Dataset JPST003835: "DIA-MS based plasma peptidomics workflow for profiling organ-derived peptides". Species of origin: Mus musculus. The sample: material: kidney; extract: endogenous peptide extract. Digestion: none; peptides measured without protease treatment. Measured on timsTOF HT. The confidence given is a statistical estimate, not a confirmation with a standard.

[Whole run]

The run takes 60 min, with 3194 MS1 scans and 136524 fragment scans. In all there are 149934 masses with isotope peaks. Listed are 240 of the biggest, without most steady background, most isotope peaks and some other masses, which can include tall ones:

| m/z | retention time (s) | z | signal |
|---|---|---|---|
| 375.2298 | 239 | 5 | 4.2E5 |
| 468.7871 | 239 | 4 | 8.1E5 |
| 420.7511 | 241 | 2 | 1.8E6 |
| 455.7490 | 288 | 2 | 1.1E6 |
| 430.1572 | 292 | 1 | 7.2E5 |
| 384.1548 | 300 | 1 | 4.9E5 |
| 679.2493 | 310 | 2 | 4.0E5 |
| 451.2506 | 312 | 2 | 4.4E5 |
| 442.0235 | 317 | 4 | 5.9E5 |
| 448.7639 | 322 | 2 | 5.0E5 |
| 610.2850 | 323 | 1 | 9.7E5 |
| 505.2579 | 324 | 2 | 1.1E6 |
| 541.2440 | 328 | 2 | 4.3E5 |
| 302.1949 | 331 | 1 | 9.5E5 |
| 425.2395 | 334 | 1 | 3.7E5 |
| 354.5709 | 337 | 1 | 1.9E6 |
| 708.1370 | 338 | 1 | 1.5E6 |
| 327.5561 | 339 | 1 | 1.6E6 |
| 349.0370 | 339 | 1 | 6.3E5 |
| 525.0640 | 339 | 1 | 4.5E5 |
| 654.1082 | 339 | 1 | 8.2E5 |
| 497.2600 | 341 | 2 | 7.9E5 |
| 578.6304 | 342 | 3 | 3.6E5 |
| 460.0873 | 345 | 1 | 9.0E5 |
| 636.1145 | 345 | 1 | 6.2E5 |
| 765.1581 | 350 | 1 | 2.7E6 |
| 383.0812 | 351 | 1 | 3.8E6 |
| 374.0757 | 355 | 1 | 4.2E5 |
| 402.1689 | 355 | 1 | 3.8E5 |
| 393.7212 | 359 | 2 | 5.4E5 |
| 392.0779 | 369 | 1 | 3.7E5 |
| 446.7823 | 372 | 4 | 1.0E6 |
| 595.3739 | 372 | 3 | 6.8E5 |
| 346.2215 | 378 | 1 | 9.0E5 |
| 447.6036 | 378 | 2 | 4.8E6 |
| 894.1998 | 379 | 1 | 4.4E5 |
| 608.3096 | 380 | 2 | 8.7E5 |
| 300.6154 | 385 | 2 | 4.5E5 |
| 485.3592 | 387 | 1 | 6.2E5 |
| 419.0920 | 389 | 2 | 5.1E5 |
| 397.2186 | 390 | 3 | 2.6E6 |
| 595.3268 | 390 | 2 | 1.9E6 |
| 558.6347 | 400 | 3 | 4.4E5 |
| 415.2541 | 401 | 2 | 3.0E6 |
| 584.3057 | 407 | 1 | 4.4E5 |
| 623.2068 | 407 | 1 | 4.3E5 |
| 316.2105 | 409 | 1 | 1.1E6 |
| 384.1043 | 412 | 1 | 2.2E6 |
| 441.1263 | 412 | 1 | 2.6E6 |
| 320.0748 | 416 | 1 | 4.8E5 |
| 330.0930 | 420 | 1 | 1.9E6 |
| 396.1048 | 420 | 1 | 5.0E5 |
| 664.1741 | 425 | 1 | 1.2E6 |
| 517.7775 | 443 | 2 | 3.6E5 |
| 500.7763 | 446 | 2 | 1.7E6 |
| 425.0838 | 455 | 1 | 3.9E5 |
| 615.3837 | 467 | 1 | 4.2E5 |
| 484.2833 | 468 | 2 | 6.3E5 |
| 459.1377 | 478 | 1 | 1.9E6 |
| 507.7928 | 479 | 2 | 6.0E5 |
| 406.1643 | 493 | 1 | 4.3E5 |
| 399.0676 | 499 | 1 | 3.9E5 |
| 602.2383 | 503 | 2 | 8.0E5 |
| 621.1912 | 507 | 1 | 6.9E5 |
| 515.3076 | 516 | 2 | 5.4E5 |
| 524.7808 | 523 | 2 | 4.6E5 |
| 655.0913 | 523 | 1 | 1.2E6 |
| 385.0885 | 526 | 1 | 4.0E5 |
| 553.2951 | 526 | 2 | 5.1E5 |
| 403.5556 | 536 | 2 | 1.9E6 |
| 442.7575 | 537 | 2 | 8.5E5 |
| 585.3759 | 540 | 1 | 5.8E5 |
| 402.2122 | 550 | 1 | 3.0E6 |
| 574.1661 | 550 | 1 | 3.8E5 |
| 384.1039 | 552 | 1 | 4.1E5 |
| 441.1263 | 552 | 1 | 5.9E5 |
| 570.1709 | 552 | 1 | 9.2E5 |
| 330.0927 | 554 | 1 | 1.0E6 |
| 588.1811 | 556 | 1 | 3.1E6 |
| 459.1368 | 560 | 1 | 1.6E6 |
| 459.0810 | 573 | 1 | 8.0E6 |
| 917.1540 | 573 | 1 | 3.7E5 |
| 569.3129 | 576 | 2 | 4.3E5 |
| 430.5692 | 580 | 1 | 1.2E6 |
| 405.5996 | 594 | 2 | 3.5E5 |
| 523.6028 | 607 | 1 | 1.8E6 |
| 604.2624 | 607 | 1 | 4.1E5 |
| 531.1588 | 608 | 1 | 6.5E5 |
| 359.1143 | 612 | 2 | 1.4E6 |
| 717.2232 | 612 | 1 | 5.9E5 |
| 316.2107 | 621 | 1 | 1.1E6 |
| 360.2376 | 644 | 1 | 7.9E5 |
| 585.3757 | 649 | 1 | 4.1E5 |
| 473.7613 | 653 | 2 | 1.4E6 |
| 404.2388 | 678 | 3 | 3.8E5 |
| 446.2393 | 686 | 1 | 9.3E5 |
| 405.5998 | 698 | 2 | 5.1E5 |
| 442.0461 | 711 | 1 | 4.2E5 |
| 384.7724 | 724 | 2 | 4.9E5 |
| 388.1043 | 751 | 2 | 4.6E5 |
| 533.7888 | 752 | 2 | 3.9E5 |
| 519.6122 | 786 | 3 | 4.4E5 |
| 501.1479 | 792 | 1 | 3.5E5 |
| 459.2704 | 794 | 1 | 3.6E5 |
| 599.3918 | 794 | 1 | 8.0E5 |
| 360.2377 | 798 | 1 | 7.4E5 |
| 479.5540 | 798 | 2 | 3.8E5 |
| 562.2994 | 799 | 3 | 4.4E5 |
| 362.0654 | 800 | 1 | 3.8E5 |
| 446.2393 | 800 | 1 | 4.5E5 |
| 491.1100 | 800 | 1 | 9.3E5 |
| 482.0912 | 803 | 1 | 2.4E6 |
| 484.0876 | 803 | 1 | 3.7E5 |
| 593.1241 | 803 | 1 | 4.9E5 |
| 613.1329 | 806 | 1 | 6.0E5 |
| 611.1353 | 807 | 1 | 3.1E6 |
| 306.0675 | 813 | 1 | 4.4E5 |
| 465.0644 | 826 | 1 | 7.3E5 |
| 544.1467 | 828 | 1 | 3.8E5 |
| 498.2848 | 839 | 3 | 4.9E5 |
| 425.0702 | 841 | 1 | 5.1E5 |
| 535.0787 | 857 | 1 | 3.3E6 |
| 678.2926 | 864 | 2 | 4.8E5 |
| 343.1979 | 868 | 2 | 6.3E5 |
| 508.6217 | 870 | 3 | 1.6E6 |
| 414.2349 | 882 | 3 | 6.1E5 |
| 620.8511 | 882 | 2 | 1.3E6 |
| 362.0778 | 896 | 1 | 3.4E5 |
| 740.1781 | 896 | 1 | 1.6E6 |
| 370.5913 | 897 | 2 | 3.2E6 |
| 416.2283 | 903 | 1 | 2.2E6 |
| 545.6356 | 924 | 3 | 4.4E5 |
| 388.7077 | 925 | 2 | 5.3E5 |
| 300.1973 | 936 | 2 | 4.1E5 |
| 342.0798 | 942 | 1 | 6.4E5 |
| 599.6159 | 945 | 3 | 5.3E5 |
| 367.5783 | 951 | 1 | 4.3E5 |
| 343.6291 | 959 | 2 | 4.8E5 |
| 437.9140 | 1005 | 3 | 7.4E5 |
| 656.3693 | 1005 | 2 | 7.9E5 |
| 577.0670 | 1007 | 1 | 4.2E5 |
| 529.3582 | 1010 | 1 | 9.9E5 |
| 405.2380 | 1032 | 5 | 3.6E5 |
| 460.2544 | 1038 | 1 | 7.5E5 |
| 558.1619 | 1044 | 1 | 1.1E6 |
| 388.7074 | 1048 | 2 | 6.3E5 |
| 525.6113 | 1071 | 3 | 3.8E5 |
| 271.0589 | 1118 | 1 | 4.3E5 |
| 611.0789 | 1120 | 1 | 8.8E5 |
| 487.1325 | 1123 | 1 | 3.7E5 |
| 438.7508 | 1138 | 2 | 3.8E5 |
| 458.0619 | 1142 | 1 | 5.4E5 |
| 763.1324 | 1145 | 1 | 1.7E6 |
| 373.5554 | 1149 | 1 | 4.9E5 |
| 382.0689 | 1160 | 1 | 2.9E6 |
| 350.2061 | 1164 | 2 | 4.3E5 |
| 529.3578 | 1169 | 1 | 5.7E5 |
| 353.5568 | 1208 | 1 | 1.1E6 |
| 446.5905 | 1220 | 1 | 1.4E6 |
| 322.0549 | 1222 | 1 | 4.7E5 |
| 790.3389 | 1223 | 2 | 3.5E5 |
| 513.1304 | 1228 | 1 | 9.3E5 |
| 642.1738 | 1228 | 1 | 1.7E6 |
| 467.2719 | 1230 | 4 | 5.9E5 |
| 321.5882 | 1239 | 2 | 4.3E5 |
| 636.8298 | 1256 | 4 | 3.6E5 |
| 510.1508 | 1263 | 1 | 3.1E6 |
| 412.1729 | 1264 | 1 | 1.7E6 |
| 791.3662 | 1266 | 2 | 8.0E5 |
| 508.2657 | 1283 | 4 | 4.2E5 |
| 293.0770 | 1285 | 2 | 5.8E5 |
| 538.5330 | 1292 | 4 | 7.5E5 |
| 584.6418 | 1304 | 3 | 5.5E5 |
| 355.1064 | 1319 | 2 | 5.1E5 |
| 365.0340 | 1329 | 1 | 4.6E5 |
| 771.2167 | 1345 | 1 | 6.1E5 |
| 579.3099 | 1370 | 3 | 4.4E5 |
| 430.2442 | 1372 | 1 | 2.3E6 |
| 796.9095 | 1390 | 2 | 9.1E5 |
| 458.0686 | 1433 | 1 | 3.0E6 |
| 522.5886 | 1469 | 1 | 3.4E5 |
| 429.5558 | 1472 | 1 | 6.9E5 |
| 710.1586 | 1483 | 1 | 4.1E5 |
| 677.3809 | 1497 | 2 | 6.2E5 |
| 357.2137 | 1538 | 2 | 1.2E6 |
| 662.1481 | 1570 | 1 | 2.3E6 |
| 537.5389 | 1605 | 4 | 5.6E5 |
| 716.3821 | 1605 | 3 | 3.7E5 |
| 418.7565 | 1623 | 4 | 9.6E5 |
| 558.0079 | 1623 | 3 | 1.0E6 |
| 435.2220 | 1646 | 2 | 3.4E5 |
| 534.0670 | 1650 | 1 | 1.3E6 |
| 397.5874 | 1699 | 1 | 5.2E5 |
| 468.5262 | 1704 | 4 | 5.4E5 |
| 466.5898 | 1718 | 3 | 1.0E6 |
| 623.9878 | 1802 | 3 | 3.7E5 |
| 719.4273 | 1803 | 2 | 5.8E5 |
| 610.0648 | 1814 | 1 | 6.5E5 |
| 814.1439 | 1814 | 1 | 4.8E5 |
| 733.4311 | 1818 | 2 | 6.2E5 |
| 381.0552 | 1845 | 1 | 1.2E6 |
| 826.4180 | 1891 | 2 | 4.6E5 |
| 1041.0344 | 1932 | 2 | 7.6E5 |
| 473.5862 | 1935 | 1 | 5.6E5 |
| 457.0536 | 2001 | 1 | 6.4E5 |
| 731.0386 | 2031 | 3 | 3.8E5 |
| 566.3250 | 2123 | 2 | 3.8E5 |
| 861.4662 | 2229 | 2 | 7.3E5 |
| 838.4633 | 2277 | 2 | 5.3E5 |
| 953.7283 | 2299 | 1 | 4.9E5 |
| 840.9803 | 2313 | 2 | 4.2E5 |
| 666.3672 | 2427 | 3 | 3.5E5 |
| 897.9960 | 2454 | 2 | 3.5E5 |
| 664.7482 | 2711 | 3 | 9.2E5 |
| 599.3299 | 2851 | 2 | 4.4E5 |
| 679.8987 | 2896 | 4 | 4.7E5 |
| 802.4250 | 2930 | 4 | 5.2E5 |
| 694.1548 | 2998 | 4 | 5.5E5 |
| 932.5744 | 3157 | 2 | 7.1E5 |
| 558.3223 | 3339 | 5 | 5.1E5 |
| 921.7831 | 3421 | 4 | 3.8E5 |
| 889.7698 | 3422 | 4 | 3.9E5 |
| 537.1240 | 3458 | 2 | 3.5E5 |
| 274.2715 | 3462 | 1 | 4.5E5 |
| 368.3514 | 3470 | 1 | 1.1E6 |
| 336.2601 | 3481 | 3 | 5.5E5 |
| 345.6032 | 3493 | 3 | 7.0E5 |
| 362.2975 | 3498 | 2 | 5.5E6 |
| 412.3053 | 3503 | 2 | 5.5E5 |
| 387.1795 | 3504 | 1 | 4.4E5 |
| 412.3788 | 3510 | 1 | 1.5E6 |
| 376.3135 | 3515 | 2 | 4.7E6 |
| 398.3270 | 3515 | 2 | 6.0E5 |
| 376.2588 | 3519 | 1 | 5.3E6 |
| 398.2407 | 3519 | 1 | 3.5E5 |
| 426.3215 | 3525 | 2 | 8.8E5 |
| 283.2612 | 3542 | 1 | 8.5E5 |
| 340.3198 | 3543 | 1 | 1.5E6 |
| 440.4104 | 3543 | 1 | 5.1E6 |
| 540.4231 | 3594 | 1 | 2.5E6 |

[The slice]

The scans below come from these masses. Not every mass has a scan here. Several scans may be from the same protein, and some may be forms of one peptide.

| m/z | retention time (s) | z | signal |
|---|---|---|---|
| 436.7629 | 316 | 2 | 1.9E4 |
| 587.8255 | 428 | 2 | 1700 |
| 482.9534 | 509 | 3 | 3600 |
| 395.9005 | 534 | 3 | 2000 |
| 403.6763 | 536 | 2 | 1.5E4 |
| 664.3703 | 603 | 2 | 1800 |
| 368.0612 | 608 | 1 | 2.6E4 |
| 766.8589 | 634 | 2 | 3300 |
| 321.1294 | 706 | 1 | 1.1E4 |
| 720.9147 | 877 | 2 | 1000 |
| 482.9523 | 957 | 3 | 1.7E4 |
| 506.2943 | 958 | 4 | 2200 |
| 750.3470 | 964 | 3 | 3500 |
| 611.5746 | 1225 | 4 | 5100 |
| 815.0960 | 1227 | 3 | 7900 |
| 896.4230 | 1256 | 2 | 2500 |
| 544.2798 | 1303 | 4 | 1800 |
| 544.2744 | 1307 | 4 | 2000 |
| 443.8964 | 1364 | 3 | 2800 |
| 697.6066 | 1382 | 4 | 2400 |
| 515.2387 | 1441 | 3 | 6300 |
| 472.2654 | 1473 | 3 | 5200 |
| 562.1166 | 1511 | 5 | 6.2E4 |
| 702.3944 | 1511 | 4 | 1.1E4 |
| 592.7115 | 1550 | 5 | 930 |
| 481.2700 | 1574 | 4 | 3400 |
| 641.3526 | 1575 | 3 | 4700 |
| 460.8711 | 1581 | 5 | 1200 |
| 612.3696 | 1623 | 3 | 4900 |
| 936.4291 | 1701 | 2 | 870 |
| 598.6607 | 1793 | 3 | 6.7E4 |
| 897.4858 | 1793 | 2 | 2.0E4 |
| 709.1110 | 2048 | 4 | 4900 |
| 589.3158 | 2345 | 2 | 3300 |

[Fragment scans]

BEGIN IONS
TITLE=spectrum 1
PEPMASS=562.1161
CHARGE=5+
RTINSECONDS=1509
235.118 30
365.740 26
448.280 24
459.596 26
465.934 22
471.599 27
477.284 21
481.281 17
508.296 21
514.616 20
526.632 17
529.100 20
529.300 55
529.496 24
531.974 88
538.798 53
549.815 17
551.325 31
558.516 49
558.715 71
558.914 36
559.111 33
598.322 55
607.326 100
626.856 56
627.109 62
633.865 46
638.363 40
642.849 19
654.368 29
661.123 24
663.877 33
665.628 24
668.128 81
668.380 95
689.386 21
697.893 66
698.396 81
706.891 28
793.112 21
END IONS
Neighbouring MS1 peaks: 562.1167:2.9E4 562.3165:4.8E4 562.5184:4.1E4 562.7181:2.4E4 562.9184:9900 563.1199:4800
ID: HPGSQRKPPLDAKQIEEARKVFKF
Match confidence: 0.90
Alternatives: n/a
Source protein: Glutathione S-transferase A2 (Gsta2, P10648)
Peak annotations: {"235.118": "b(2)", "448.280": "y(7)(2+)", "471.599": "b(13)(3+)", "508.296": "y(12)(3+)", "531.974": "y(13)(3+)", "549.815": "b(10)(2+)", "558.516": "precursor-18(5+)", "558.715": "precursor-17(5+)", "558.914": "precursor-17(5+) iso1", "559.111": "precursor-17(5+) iso2", "598.322": "b(11)-18(2+)", "607.326": "b(11)(2+)", "633.865": "y(10)(2+)", "642.849": "b(12)(2+)", "654.368": "int. PGSQRK", "689.386": "y(11)-17(2+)", "697.893": "y(11)(2+)", "698.396": "y(11)(2+) iso1", "706.891": "b(13)(2+)"}

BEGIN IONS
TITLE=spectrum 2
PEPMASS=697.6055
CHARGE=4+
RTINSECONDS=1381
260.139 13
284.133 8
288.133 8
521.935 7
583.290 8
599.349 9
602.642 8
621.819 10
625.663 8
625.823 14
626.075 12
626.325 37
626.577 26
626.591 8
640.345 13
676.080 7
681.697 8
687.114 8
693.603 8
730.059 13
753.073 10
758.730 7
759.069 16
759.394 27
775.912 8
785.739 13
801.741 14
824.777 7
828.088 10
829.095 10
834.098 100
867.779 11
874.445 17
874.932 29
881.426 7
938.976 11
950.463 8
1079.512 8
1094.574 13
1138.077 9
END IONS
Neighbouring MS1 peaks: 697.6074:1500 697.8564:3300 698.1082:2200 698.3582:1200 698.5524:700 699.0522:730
ID: WTPESPTIKPSPTASKEYFEKVHQ
Match confidence: 0.90
Alternatives: n/a
Source protein: Thioredoxin-dependent peroxide reductase, mitochondrial (Prdx3, P20108)
Peak annotations: {"260.139": "a(2)", "284.133": "y(2)", "288.133": "b(2)", "521.935": "y(13)(3+)", "583.290": "y(15)(3+)", "625.823": "y(22)(4+)", "626.075": "y(22)(4+) iso1", "640.345": "y(5)", "758.730": "y(20)(3+)", "759.069": "y(20)(3+) iso1", "801.741": "y(21)(3+)", "834.098": "y(22)(3+)", "867.779": "y(23)(3+)", "874.445": "y(15)(2+)", "950.463": "y(7)", "1079.512": "y(8)"}

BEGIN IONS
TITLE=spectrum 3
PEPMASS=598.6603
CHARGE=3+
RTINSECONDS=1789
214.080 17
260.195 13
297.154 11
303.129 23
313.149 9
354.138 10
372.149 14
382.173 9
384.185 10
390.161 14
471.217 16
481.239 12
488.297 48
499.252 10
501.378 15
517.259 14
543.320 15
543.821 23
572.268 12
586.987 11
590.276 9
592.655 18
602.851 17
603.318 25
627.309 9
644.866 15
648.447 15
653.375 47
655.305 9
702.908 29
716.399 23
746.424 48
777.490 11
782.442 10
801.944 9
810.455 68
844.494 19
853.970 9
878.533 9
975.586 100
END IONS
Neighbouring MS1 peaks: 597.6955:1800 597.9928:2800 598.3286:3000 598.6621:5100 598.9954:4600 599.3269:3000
ID: SSGASVTTQPTEFKIKL
Match confidence: 0.99
Alternatives: n/a
Source protein: Polymerase delta-interacting protein 3 (Poldip3, Q8BG81)
Peak annotations: {"214.080": "b(3)-18", "260.195": "y(2)", "303.129": "b(4)", "372.149": "b(5)-18", "390.161": "b(5)", "471.217": "b(6)-18", "488.297": "y(8)(2+)", "501.378": "y(4)", "543.320": "y(9)-18(2+)", "572.268": "b(7)-18", "590.276": "b(7)", "592.655": "precursor-18(3+)", "602.851": "y(10)(2+)", "644.866": "y(11)-17(2+)", "648.447": "y(5)", "653.375": "y(11)(2+)", "702.908": "y(12)(2+)", "716.399": "int. PTEFKI", "746.424": "y(13)(2+)", "777.490": "y(6)", "801.944": "y(15)-17(2+)", "810.455": "y(15)(2+)", "853.970": "y(16)(2+)", "878.533": "y(7)", "975.586": "y(8)"}

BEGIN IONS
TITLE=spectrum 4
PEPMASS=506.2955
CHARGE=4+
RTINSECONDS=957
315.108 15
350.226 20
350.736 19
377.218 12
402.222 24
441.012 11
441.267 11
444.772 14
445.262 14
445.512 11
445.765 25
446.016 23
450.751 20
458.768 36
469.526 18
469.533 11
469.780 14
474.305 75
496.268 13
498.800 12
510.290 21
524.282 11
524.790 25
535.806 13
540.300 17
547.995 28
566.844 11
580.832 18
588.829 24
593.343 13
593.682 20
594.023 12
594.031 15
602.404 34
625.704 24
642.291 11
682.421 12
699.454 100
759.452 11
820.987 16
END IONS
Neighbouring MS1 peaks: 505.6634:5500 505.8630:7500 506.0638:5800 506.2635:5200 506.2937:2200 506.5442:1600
ID: FPHKRPHFLYPKSRLV
Match confidence: 0.99
Alternatives: n/a
Source protein: Clusterin (Clu, Q06890)
Peak annotations: {"350.226": "y(6)(2+)", "450.751": "b(7)(2+)", "469.526": "y(15)(4+)", "469.780": "y(15)(4+) iso1", "474.305": "y(4)", "510.290": "b(4)", "524.282": "b(8)(2+)", "580.832": "b(9)(2+)", "593.343": "y(14)(3+)", "593.682": "y(14)(3+) iso1", "602.404": "y(5)", "625.704": "y(15)(3+)", "682.421": "y(6)-17", "699.454": "y(6)", "820.987": "y(13)(2+)"}

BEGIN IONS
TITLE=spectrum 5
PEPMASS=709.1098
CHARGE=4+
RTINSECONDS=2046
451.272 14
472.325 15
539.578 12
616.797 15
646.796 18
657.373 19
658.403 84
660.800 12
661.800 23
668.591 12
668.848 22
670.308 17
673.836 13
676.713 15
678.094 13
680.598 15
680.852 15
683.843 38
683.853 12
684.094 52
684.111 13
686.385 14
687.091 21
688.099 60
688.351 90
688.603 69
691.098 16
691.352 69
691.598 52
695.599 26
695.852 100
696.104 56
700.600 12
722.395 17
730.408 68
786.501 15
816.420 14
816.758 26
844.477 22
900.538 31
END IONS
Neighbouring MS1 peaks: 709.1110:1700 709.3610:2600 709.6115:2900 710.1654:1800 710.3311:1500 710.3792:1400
ID: no peptide assigned

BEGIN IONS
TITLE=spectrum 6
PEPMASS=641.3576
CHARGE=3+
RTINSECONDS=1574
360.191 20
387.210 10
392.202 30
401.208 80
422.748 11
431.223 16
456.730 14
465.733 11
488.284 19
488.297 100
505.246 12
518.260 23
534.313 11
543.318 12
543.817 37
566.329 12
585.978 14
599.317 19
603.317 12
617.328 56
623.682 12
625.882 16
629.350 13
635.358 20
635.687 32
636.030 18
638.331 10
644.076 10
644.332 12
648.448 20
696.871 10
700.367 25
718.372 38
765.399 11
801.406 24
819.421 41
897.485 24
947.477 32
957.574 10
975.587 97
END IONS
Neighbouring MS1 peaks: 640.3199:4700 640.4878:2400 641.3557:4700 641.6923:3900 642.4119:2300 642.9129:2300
Against scan 3, this peptide measures about 128.09 Da heavier. Shared peaks include that scan's y(5), y(8) and y(8)(2+). Moved by the same mass: scan 3's b(4) to 431.223 (b(5) here), b(5) to 518.260 (b(6) here), b(7) to 718.372 (b(8) here).
ID: KSSGASVTTQPTEFKIKL
Match confidence: 0.99
Alternatives: n/a
Source protein: Polymerase delta-interacting protein 3 (Poldip3, Q8BG81)
Peak annotations: {"360.191": "b(4)", "401.208": "b(9)-18(2+)", "431.223": "b(5)", "465.733": "b(10)-17(2+)", "488.297": "y(8)(2+)", "518.260": "b(6)", "543.318": "y(9)-18(2+)", "543.817": "y(9)-17(2+)", "599.317": "b(7)-18", "603.317": "int. PTEFK", "617.328": "b(7)", "635.358": "precursor-18(3+)", "635.687": "precursor-17(3+)", "648.448": "y(5)", "700.367": "b(8)-18", "718.372": "b(8)", "801.406": "b(9)-18", "819.421": "b(9)", "897.485": "y(17)(2+)", "947.477": "b(10)", "957.574": "y(8)-18", "975.587": "y(8)"}

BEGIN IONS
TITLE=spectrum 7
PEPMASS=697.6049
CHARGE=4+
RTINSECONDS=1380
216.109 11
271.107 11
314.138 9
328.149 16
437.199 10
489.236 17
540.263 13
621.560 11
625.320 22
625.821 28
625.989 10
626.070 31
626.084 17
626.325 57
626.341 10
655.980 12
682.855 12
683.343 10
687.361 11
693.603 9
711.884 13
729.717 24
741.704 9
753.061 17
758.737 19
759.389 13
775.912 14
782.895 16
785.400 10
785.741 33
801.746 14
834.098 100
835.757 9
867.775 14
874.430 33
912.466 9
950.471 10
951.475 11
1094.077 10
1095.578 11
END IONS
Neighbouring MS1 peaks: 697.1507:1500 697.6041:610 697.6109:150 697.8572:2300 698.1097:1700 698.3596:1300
The same precursor as scan 2 and at about the same time. The peaks in common include scan 2's y(7), y(15)(2+), y(20)(3+), y(21)(3+), y(22)(3+), y(22)(4+) and y(23)(3+).
ID: WTPESPTIKPSPTASKEYFEKVHQ
Match confidence: 0.90
Alternatives: n/a
Source protein: Thioredoxin-dependent peroxide reductase, mitochondrial (Prdx3, P20108)
Peak annotations: {"328.149": "int. TPE", "540.263": "y(8)(2+)", "625.320": "int. PESPTI", "625.821": "y(22)(4+)", "625.989": "y(16)(3+)", "626.070": "y(22)(4+) iso1", "626.325": "y(22)(4+) iso2", "683.343": "y(11)(2+)", "729.717": "y(19)(3+)", "758.737": "y(20)(3+)", "801.746": "y(21)(3+)", "834.098": "y(22)(3+)", "867.775": "y(23)(3+)", "874.430": "y(15)(2+)", "950.471": "y(7)", "951.475": "y(7) iso1", "1094.077": "y(19)(2+)"}

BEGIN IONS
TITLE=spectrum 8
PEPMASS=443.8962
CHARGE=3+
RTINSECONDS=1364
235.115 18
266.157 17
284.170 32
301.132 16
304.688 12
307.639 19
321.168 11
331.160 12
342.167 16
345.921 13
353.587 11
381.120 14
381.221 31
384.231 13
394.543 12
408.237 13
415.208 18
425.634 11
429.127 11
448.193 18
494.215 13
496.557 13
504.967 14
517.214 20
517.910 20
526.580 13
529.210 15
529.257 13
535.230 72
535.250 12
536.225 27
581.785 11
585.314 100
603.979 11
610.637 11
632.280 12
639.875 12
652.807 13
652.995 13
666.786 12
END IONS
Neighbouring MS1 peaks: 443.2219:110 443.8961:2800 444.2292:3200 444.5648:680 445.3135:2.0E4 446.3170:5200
ID: HYFSPIGFPHK
Match confidence: 0.98
Alternatives: n/a
Source protein: Clusterin (Clu, Q06890)
Peak annotations: {"284.170": "y(2)", "301.132": "b(2)", "307.639": "b(5)-18(2+)", "381.221": "y(3)", "448.193": "b(3)", "517.214": "b(4)-18", "535.230": "b(4)", "585.314": "y(5)", "632.280": "b(5)"}

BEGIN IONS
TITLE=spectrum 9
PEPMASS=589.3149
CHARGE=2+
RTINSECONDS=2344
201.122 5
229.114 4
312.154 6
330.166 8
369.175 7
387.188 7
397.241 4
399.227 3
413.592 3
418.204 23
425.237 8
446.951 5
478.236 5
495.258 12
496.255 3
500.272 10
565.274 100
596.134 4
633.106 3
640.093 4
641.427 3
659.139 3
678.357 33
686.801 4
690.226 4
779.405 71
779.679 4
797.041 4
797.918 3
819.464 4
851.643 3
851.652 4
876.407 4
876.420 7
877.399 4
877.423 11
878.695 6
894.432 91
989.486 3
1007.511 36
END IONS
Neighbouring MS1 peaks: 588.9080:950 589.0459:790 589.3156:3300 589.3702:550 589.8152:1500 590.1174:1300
ID: GIIDTLFQDR
Match confidence: 0.99
Alternatives: n/a
Source protein: Clusterin (Clu, Q06890)
Peak annotations: {"312.154": "int. IDT-18", "330.166": "int. IDT", "399.227": "b(4)", "418.204": "y(3)", "495.258": "y(8)-18(2+)", "500.272": "b(5)", "565.274": "y(4)", "678.357": "y(5)", "779.405": "y(6)", "876.420": "y(7)-18", "877.399": "y(7)-17", "894.432": "y(7)", "1007.511": "y(8)"}

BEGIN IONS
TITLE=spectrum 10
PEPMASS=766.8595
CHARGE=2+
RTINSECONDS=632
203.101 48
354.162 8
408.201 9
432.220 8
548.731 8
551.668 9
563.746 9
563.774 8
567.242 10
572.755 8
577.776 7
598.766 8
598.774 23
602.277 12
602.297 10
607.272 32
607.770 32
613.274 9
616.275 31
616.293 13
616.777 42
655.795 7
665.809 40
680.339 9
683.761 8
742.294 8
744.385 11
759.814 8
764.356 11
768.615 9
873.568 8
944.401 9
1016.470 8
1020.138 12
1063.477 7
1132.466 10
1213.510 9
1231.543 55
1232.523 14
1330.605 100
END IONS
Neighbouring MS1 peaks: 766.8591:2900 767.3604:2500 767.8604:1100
ID: VSTVTTHSSDSEVPS
Match confidence: 0.60
Alternatives: another sequence or form 0.40
Source protein: Clusterin (Clu, Q06890), if the peptide is right
Peak annotations: {"203.101": "y(2)", "607.272": "b(12)-18(2+)", "607.770": "b(12)-18(2+) iso1", "616.275": "b(12)(2+)", "616.777": "b(12)(2+) iso1", "665.809": "b(13)(2+)", "944.401": "y(9)", "1231.543": "b(12)", "1330.605": "b(13)"}

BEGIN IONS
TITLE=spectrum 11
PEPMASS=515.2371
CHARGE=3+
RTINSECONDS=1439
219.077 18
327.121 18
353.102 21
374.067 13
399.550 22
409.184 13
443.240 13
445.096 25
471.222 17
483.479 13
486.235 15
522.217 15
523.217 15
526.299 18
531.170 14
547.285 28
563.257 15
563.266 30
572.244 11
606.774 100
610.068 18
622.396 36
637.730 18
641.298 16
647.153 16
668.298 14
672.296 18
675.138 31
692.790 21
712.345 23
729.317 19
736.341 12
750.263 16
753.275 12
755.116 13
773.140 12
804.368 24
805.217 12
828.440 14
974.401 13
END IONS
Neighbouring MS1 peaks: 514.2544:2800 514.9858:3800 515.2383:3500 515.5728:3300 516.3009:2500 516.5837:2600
ID: SLMSPSHYGPPSFH
Match confidence: 0.90
Alternatives: n/a
Source protein: Clusterin (Clu, Q06890)
Peak annotations: {"409.184": "int. SPSH", "471.222": "y(8)(2+)", "563.257": "y(10)(2+)", "606.774": "y(11)(2+)", "641.298": "y(6)", "672.296": "y(12)(2+)", "804.368": "y(7)"}

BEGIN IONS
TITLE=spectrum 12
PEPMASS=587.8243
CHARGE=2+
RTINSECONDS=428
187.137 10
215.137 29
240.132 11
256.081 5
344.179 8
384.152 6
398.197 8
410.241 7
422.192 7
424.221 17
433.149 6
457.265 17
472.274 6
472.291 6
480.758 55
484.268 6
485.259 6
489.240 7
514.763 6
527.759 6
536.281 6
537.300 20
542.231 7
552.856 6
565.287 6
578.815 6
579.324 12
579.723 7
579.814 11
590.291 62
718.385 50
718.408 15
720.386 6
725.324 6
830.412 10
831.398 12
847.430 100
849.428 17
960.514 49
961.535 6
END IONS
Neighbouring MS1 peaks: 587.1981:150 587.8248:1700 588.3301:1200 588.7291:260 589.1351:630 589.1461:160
ID: TLIEKTNAER
Match confidence: 0.98
Alternatives: n/a
Source protein: Clusterin (Clu, Q06890)
Peak annotations: {"215.137": "b(2)", "424.221": "y(7)(2+)", "457.265": "b(4)", "472.274": "int. IEKT", "480.758": "y(8)(2+)", "489.240": "y(4)", "537.300": "y(9)(2+)", "578.815": "precursor-18(2+)", "590.291": "y(5)", "718.385": "y(6)", "830.412": "y(7)-17", "847.430": "y(7)", "960.514": "y(8)"}

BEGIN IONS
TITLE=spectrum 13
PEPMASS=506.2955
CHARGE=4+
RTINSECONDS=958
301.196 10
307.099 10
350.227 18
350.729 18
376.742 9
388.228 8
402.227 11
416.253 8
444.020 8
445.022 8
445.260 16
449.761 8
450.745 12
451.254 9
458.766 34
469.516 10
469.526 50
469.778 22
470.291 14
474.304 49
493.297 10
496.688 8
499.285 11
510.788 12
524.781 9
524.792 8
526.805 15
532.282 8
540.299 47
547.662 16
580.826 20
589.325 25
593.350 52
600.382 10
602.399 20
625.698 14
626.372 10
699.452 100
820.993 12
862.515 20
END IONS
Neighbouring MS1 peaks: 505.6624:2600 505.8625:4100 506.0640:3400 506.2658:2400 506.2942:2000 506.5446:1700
Same precursor as scan 4 and at about the same time. The peaks in common include that scan's y(4), y(5), y(6), y(6)(2+), y(13)(2+), y(14)(3+), y(15)(3+) and y(15)(4+).
ID: FPHKRPHFLYPKSRLV
Match confidence: 0.99
Alternatives: n/a
Source protein: Clusterin (Clu, Q06890)
Peak annotations: {"350.227": "y(6)(2+)", "469.526": "y(15)(4+)", "469.778": "y(15)(4+) iso1", "474.304": "y(4)", "547.662": "y(13)(3+)", "580.826": "b(9)(2+)", "593.350": "y(14)(3+)", "602.399": "y(5)", "625.698": "y(15)(3+)", "699.452": "y(6)", "820.993": "y(13)(2+)", "862.515": "y(7)"}

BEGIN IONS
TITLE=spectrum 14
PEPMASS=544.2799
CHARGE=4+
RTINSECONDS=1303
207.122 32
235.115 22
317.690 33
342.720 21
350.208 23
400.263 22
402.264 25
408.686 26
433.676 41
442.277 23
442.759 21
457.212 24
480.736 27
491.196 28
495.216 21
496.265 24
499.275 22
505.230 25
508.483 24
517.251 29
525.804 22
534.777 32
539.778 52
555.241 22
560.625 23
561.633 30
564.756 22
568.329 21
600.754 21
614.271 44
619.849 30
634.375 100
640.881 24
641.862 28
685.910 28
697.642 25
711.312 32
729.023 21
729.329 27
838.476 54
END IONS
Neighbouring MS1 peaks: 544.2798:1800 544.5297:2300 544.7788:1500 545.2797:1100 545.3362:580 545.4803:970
ID: ELHDPHYFSPIGFPHKRP
Match confidence: 0.90
Alternatives: n/a
Source protein: Clusterin (Clu, Q06890)
Peak annotations: {"317.690": "y(5)(2+)", "350.208": "y(9)(3+)", "400.263": "y(3)", "495.216": "b(4)", "539.778": "precursor-18(4+)", "560.625": "y(14)(3+)", "568.329": "y(10)(2+)", "634.375": "y(5)", "641.862": "y(11)(2+)", "711.312": "b(6)-18", "729.329": "b(6)", "838.476": "y(7)"}

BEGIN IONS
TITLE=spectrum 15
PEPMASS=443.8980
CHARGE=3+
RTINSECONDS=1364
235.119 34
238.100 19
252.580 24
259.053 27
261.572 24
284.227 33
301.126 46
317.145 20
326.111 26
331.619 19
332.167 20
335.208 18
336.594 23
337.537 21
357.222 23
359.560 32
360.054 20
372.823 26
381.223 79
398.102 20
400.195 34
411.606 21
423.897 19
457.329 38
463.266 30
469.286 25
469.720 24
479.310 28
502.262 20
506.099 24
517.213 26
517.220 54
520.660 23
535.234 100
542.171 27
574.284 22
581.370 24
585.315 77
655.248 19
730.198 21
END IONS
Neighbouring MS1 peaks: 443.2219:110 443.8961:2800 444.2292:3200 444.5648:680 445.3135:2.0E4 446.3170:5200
The same precursor as scan 8 and at about the same time. Recurring here: that scan's b(2), b(4), y(3) and y(5).
ID: HYFSPIGFPHK
Match confidence: 0.80
Alternatives: another sequence or form 0.20
Source protein: Clusterin (Clu, Q06890), if the peptide is right
Peak annotations: {"301.126": "b(2)", "381.223": "y(3)", "517.220": "b(4)-18", "535.234": "b(4)", "585.315": "y(5)"}

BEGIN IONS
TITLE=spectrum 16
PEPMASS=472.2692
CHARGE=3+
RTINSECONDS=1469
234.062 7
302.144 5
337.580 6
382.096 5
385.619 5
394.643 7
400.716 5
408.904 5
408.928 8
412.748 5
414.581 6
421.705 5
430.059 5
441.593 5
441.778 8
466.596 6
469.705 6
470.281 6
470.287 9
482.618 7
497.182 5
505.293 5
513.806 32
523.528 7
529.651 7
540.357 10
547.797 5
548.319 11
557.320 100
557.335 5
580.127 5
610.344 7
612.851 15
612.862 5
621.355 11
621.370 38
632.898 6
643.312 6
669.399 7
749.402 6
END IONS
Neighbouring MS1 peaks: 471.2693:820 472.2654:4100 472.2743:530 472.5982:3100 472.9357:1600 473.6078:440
ID: [Acetyl]-MKSSGPVERLLR
Match confidence: 0.90
Alternatives: n/a
Source protein: Tensin-2 (Tns2, Q8CGB6)
Peak annotations: {"414.581": "y(11)(3+)", "441.778": "y(7)(2+)", "466.596": "precursor-17(3+)", "470.287": "y(8)(2+)", "505.293": "y(9)-17(2+)", "513.806": "y(9)(2+)", "540.357": "y(4)-17", "548.319": "y(10)-18(2+)", "557.320": "y(10)(2+)", "612.862": "y(11)-17(2+)", "621.370": "y(11)(2+)", "669.399": "y(5)-17"}

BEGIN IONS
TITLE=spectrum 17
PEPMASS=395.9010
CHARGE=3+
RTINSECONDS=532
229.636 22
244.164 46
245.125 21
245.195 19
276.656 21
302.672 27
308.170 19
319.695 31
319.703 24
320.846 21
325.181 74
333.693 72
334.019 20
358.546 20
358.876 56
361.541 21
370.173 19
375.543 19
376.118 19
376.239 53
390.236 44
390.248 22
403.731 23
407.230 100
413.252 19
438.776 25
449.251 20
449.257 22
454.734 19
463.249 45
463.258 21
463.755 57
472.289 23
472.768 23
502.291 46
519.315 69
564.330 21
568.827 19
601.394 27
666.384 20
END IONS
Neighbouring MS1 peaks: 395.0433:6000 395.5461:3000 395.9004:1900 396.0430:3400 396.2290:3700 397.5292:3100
ID: KRPHFLYPK
Match confidence: 0.60
Alternatives: another sequence or form 0.40
Source protein: Clusterin (Clu, Q06890), if the peptide is right
Peak annotations: {"244.164": "y(2)", "325.181": "b(5)-17(2+)", "333.693": "b(5)(2+)", "390.236": "b(6)(2+)", "407.230": "y(3)", "463.258": "b(7)-17(2+)", "502.291": "b(4)-17", "519.315": "b(4)", "666.384": "b(5)"}

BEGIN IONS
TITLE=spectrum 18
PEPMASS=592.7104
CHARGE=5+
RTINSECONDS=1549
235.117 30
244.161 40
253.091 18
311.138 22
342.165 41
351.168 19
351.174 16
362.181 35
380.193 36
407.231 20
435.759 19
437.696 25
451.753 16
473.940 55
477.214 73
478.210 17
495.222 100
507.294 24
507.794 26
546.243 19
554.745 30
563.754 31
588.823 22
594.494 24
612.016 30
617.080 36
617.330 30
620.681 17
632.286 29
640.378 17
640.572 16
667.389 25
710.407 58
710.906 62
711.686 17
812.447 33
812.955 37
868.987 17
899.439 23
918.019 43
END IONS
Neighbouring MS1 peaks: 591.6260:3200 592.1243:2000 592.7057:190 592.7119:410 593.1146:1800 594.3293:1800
Relative to scan 14, the neutral mass is about 785.43 Da heavier. Recurring here: scan 14's b(4). Shifted by that mass, divided by the ion's charge: that scan's y(5)(2+) to 710.407 (y(11)(2+) here), y(9)(3+) to 612.016 (y(15)(3+) here).
ID: ELHDPHYFSPIGFPHKRPHFLYPK
Match confidence: 0.90
Alternatives: n/a
Source protein: Clusterin (Clu, Q06890)
Peak annotations: {"311.138": "int. YF", "362.181": "b(3)-18", "380.193": "b(3)", "407.231": "y(3)", "437.696": "b(7)-18(2+)", "473.940": "y(11)(3+)", "477.214": "b(4)-18", "495.222": "b(4)", "554.745": "b(9)-18(2+)", "563.754": "b(9)(2+)", "612.016": "y(15)(3+)", "632.286": "int. PHYFS", "667.389": "y(5)", "710.407": "y(11)(2+)", "710.906": "y(11)(2+) iso1", "812.447": "y(13)(2+)", "812.955": "y(13)(2+) iso1", "868.987": "y(14)(2+)"}

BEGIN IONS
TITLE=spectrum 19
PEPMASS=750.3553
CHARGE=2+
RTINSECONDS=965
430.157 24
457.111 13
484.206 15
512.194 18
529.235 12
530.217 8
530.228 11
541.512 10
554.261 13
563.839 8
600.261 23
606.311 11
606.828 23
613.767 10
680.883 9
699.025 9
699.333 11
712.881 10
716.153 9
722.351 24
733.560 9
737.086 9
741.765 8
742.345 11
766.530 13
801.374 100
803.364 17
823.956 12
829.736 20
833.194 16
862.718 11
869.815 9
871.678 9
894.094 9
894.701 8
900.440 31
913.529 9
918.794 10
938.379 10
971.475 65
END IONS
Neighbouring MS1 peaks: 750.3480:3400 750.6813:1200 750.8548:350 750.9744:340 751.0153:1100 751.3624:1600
ID: DAENVAVPEAAEER
Match confidence: 0.90
Alternatives: n/a
Source protein: Eukaryotic translation initiation factor 3 subunit B (Eif3b, Q8JZQ9)
Peak annotations: {"430.157": "b(4)", "512.194": "b(5)-17", "600.261": "b(6)", "699.333": "b(7)", "801.374": "y(7)", "900.440": "y(8)", "971.475": "y(9)"}

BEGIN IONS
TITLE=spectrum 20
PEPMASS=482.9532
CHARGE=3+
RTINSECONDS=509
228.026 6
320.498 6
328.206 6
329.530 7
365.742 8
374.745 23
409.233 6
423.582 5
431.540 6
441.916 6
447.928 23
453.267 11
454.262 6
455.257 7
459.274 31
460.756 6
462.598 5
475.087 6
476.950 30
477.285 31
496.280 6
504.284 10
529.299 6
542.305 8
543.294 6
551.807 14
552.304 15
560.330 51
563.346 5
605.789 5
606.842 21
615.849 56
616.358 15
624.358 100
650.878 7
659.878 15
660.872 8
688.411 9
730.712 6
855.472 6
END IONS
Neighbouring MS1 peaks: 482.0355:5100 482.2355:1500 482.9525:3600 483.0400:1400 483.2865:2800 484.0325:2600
ID: AKQIEEARKVFK
Match confidence: 0.90
Alternatives: n/a
Source protein: Glutathione S-transferase A2 (Gsta2, P10648)
Peak annotations: {"374.745": "y(6)(2+)", "459.274": "y(11)(3+)", "476.950": "precursor-18(3+)", "477.285": "precursor-17(3+)", "551.807": "y(9)-17(2+)", "552.304": "b(5)-18", "560.330": "y(9)(2+)", "615.849": "y(10)-17(2+)", "624.358": "y(10)(2+)", "650.878": "b(11)(2+)", "688.411": "y(11)(2+)"}

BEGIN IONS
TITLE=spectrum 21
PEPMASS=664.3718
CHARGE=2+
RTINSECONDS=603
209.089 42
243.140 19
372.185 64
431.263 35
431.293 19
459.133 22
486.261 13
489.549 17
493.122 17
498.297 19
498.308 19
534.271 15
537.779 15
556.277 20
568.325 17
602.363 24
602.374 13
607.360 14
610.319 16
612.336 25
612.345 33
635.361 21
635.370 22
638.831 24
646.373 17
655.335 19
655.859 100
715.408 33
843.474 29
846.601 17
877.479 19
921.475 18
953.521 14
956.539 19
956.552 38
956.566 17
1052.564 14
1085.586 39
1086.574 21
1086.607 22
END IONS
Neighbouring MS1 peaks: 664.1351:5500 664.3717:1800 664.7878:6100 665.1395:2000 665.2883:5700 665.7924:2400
ID: NKEIQNAVQGVK
Match confidence: 0.99
Alternatives: n/a
Source protein: Clusterin (Clu, Q06890)
Peak annotations: {"243.140": "b(2)", "372.185": "b(3)", "431.263": "y(4)", "607.360": "y(11)(2+)", "655.859": "precursor-17(2+)", "715.408": "y(7)", "843.474": "y(8)", "956.552": "y(9)", "1085.586": "y(10)"}

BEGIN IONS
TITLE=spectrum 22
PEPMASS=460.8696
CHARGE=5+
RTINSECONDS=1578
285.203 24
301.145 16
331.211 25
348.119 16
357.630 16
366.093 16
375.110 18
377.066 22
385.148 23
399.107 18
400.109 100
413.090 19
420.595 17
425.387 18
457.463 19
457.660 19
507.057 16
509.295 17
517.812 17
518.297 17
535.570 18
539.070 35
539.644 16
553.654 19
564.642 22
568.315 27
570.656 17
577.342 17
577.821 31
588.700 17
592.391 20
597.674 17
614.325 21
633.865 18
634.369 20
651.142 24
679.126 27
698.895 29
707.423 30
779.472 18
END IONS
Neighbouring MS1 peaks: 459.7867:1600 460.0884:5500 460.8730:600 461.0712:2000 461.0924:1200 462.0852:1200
ID: RKPPLDAKQIEEARKVFKF
Match confidence: 0.60
Alternatives: another sequence or form 0.40
Source protein: Glutathione S-transferase A2 (Gsta2, P10648), if the peptide is right
Peak annotations: {"285.203": "b(2)", "457.463": "precursor-17(5+)", "457.660": "precursor-17(5+) iso1", "509.295": "b(9)-17(2+)", "517.812": "b(9)(2+)", "568.315": "y(9)-18(2+)", "592.391": "b(5)", "633.865": "y(10)(2+)", "634.369": "y(10)(2+) iso1", "707.423": "b(6)"}

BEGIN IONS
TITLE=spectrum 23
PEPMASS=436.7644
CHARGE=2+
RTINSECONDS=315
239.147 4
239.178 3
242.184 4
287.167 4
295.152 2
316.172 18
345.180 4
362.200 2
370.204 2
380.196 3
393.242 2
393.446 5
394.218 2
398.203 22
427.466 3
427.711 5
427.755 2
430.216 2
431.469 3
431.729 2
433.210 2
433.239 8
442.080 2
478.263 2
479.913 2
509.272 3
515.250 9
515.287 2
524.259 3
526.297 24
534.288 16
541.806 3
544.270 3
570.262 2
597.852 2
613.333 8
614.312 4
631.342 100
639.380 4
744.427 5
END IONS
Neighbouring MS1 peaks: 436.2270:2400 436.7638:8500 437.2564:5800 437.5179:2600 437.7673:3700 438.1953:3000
ID: KIPTAQKS
Match confidence: 0.98
Alternatives: n/a
Source protein: Heat shock factor-binding protein 1 (Hsbp1, Q9CQZ1)
Peak annotations: {"242.184": "b(2)", "316.172": "y(6)(2+)", "345.180": "y(3)-17", "362.200": "y(3)", "398.203": "int. PTAQ", "427.755": "precursor-18(2+)", "433.239": "y(4)", "526.297": "int. PTAQK", "534.288": "y(5)", "613.333": "y(6)-18", "614.312": "y(6)-17", "631.342": "y(6)", "639.380": "b(6)", "744.427": "y(7)"}

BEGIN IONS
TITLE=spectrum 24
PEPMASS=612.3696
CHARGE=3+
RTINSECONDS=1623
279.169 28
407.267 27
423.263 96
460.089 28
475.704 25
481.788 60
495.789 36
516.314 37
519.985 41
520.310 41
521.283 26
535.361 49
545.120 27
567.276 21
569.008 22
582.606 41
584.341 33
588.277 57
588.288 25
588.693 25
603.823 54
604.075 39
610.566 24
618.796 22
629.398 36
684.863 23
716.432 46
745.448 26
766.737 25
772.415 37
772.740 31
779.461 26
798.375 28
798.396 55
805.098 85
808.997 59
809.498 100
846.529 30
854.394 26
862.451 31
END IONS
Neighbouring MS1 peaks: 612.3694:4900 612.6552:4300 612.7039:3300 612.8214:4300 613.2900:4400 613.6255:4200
ID: AFKSRISSLPNVKKFL
Match confidence: 0.90
Alternatives: n/a
Source protein: Glutathione S-transferase A2 (Gsta2, P10648) (or a close relative)
Peak annotations: {"279.169": "y(2)", "407.267": "y(3)", "423.263": "y(7)(2+)", "495.789": "b(9)(2+)", "535.361": "y(4)", "588.693": "y(15)(3+)", "808.997": "y(14)(2+)", "809.498": "y(14)(2+) iso1"}

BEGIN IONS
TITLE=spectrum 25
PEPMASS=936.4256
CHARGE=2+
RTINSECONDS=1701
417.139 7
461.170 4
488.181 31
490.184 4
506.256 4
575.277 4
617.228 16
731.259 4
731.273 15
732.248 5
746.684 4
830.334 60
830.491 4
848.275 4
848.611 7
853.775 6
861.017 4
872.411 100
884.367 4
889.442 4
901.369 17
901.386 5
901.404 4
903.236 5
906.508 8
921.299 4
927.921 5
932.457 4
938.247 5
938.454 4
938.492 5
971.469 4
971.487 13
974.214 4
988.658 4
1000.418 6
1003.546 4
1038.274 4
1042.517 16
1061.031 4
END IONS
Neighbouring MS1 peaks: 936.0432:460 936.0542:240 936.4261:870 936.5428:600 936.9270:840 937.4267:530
ID: [Acetyl]-MQDAENVAVPEAAEERA
Match confidence: 0.99
Alternatives: n/a
Source protein: Eukaryotic translation initiation factor 3 subunit B (Eif3b, Q8JZQ9)
Peak annotations: {"417.139": "b(3)", "488.181": "b(4)", "575.277": "y(5)", "617.228": "b(5)", "731.273": "b(6)", "830.334": "b(7)", "872.411": "y(8)", "901.369": "b(8)", "927.921": "precursor-17(2+)", "971.487": "y(9)", "1042.517": "y(10)"}

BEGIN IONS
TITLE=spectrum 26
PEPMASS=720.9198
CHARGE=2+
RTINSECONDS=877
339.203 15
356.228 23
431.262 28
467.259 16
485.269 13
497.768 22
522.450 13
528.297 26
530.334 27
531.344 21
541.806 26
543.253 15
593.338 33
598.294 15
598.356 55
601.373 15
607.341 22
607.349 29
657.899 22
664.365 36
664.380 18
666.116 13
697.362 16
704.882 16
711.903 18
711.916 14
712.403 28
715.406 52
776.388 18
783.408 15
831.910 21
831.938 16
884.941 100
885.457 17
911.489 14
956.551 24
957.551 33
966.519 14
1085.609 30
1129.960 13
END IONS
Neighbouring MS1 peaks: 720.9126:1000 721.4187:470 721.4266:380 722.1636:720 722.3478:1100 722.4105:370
Compared with scan 21, the neutral mass is about 113.10 Da heavier. The peaks in common include that scan's y(4), y(7), y(9), y(10) and y(11)(2+). Moved by the same mass: scan 21's b(2) to 356.228 (b(3) here), b(3) to 485.269 (b(4) here).
ID: INKEIQNAVQGVK
Match confidence: 0.90
Alternatives: n/a
Source protein: Clusterin (Clu, Q06890)
Peak annotations: {"339.203": "b(3)-17", "356.228": "b(3)", "431.262": "y(4)", "467.259": "b(4)-18", "485.269": "b(4)", "530.334": "y(5)", "598.356": "b(5)", "601.373": "y(6)", "607.349": "y(11)(2+)", "664.365": "y(12)(2+)", "711.903": "precursor-18(2+)", "712.403": "precursor-17(2+)", "715.406": "y(7)", "911.489": "b(8)", "956.551": "y(9)", "1085.609": "y(10)"}

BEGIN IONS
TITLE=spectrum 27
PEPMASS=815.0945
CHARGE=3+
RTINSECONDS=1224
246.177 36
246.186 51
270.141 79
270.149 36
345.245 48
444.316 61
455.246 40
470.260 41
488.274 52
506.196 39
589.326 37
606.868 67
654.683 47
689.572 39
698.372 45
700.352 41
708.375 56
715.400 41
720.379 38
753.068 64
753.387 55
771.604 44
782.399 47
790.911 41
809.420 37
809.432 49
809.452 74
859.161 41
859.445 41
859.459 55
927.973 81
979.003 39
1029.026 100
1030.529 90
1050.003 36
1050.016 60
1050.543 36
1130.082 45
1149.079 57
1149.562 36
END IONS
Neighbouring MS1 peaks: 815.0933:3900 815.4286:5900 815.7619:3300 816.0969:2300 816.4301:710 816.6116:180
ID: VSTVTTHSSDSEVPSRVTEVVVK
Match confidence: 0.90
Alternatives: n/a
Source protein: Clusterin (Clu, Q06890)
Peak annotations: {"246.177": "y(2)", "270.149": "b(3)-18", "345.245": "y(3)", "444.316": "y(4)", "470.260": "b(5)-18", "488.274": "b(5)", "589.326": "b(6)", "606.868": "y(11)(2+)", "708.375": "b(7)-18", "809.420": "precursor-17(3+)", "859.445": "y(16)(2+)", "927.973": "y(17)(2+)", "1029.026": "y(19)(2+)", "1050.016": "b(20)(2+)", "1149.079": "b(22)(2+)"}

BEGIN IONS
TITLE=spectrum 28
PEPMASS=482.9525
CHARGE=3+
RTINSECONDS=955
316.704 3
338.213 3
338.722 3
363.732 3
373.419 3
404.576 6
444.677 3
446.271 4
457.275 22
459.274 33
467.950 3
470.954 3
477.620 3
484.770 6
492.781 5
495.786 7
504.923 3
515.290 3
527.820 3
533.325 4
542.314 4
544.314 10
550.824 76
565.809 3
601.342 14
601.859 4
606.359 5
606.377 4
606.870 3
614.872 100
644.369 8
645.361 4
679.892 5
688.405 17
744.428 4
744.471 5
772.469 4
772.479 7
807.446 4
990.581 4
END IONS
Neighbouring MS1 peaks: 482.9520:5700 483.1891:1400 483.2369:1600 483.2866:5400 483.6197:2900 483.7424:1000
Against scan 24, this peptide measures about 388.25 Da lighter. Shared peaks include that scan's b(9)(2+). Shifted by that mass, divided by the ion's charge: that scan's y(14)(2+) to 614.872 (y(11)(2+) here), y(15)(3+) to 459.274 (y(12)(3+) here).
ID: AFKSRISSLPNVK
Match confidence: 0.99
Alternatives: n/a
Source protein: Glutathione S-transferase A2 (Gsta2, P10648) (or a close relative)
Peak annotations: {"457.275": "y(4)", "459.274": "y(12)(3+)", "495.786": "b(9)(2+)", "542.314": "y(10)-17(2+)", "544.314": "b(10)(2+)", "550.824": "y(10)(2+)", "601.342": "b(11)(2+)", "606.359": "y(11)-17(2+)", "614.872": "y(11)(2+)", "679.892": "y(12)-17(2+)", "688.405": "y(12)(2+)", "744.428": "y(7)", "990.581": "b(9)"}

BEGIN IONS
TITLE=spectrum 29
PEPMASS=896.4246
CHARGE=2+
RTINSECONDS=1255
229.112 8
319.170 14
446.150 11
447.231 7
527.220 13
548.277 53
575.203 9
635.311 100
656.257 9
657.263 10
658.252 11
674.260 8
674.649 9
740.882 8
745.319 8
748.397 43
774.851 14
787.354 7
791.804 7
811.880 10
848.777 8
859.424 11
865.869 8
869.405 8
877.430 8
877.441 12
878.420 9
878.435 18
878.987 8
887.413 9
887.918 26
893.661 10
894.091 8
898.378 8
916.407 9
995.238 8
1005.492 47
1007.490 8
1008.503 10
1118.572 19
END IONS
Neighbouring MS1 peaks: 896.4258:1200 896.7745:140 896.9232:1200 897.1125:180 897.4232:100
ID: EVSDNELQELSTQGSR
Match confidence: 0.99
Alternatives: n/a
Source protein: Clusterin (Clu, Q06890)
Peak annotations: {"319.170": "y(3)", "446.150": "int. SDNE", "447.231": "y(4)", "527.220": "b(5)-18", "548.277": "y(5)", "635.311": "y(6)", "656.257": "b(6)-18", "674.260": "b(6)", "748.397": "y(7)", "787.354": "b(7)", "859.424": "y(8)-18", "877.441": "y(8)", "887.413": "precursor-18(2+)", "887.918": "precursor-17(2+)", "898.378": "b(8)-17", "1005.492": "y(9)", "1118.572": "y(10)"}

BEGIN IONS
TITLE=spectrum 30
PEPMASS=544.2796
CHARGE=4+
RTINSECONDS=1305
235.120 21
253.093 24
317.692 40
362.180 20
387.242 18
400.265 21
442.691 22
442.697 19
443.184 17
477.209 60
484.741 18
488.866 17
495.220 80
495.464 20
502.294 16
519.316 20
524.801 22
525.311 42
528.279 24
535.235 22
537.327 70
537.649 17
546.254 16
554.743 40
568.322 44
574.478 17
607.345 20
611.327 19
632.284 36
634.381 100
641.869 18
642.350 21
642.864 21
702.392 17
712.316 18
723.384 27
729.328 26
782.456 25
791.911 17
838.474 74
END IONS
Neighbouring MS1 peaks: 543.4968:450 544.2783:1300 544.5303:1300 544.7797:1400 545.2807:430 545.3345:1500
The same precursor as scan 14 and at about the same time. The peaks in common include that scan's b(4), b(6), y(3), y(5), y(5)(2+), y(7) and y(10)(2+).
ID: ELHDPHYFSPIGFPHKRP
Match confidence: 0.99
Alternatives: n/a
Source protein: Clusterin (Clu, Q06890)
Peak annotations: {"235.120": "int. PH", "253.093": "int. HD", "317.692": "y(5)(2+)", "362.180": "b(3)-18", "400.265": "y(3)", "477.209": "b(4)-18", "495.220": "b(4)", "519.316": "y(4)-18", "524.801": "y(9)(2+)", "528.279": "y(13)(3+)", "537.327": "y(4)", "554.743": "b(9)-18(2+)", "568.322": "y(10)(2+)", "632.284": "int. PHYFS", "634.381": "y(5)", "723.384": "y(12)(2+)", "729.328": "b(6)", "791.911": "y(13)(2+)", "838.474": "y(7)"}

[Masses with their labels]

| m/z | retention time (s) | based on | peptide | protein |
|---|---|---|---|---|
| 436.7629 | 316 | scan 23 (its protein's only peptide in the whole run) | KIPTAQKS | Hsbp1 (rests on one peptide) |
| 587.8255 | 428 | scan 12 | TLIEKTNAER | Clu |
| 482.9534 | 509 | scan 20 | AKQIEEARKVFK | Gsta2 |
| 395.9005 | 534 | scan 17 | KRPHFLYPK (uncertain) | Clu, if the peptide is right |
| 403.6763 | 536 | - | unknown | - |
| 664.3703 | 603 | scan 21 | NKEIQNAVQGVK | Clu |
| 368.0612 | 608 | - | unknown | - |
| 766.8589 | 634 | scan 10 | VSTVTTHSSDSEVPS (uncertain) | Clu, if the peptide is right |
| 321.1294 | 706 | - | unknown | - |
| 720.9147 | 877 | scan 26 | INKEIQNAVQGVK | Clu |
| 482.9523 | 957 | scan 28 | AFKSRISSLPNVK | Gsta2 (or a close relative) |
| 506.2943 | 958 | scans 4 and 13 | FPHKRPHFLYPKSRLV | Clu |
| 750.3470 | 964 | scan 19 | DAENVAVPEAAEER | Eif3b |
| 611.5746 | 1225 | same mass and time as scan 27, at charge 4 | VSTVTTHSSDSEVPSRVTEVVVK | Clu |
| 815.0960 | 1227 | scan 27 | VSTVTTHSSDSEVPSRVTEVVVK | Clu |
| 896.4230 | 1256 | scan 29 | EVSDNELQELSTQGSR | Clu |
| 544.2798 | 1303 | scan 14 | ELHDPHYFSPIGFPHKRP | Clu |
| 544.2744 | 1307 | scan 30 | ELHDPHYFSPIGFPHKRP | Clu |
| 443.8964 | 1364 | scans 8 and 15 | HYFSPIGFPHK | Clu |
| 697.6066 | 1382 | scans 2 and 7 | WTPESPTIKPSPTASKEYFEKVHQ | Prdx3 |
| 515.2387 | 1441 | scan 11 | SLMSPSHYGPPSFH | Clu |
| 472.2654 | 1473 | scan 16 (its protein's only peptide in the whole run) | [Acetyl]-MKSSGPVERLLR | Tns2 (rests on one peptide) |
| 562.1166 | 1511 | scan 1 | HPGSQRKPPLDAKQIEEARKVFKF | Gsta2 |
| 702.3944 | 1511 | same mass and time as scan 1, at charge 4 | HPGSQRKPPLDAKQIEEARKVFKF | Gsta2 |
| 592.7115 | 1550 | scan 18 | ELHDPHYFSPIGFPHKRPHFLYPK | Clu |
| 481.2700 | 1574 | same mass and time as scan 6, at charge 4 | KSSGASVTTQPTEFKIKL | Poldip3 |
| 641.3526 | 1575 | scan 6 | KSSGASVTTQPTEFKIKL | Poldip3 |
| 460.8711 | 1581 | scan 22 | RKPPLDAKQIEEARKVFKF (uncertain) | Gsta2, if the peptide is right |
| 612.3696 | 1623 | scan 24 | AFKSRISSLPNVKKFL | Gsta2 (or a close relative) |
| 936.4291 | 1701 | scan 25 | [Acetyl]-MQDAENVAVPEAAEERA | Eif3b |
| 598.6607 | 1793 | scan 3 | SSGASVTTQPTEFKIKL | Poldip3 |
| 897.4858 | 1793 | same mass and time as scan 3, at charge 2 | SSGASVTTQPTEFKIKL | Poldip3 |
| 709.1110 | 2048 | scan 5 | unknown | - |
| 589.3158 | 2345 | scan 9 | GIIDTLFQDR | Clu |

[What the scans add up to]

- Scans 1, 20, 24 and 28: 4 peptides of Glutathione S-transferase A2 (Gsta2, P10648). These scans cover residues 183-222 of its 222 residues. 2 of the peptides could also come from a close relative. Scan 22 may belong here too.
- Scans 3 and 6: 2 peptides of Polymerase delta-interacting protein 3 (Poldip3, Q8BG81). These scans cover residues 403-420 of its 420 residues.
- Scans 4, 8, 9, 11, 12, 13, 14, 18, 21, 26, 27, 29 and 30: 11 peptides of Clusterin (Clu, Q06890). These scans cover residues 24-39, 41-53, 57-66, 184-193, 198-225, 227-240 and 385-407 of its 448 residues. Scans 10, 15 and 17 may belong here too.
- Scans 19 and 25: 2 peptides of Eukaryotic translation initiation factor 3 subunit B (Eif3b, Q8JZQ9). These scans cover residues 1-17 of its 803 residues.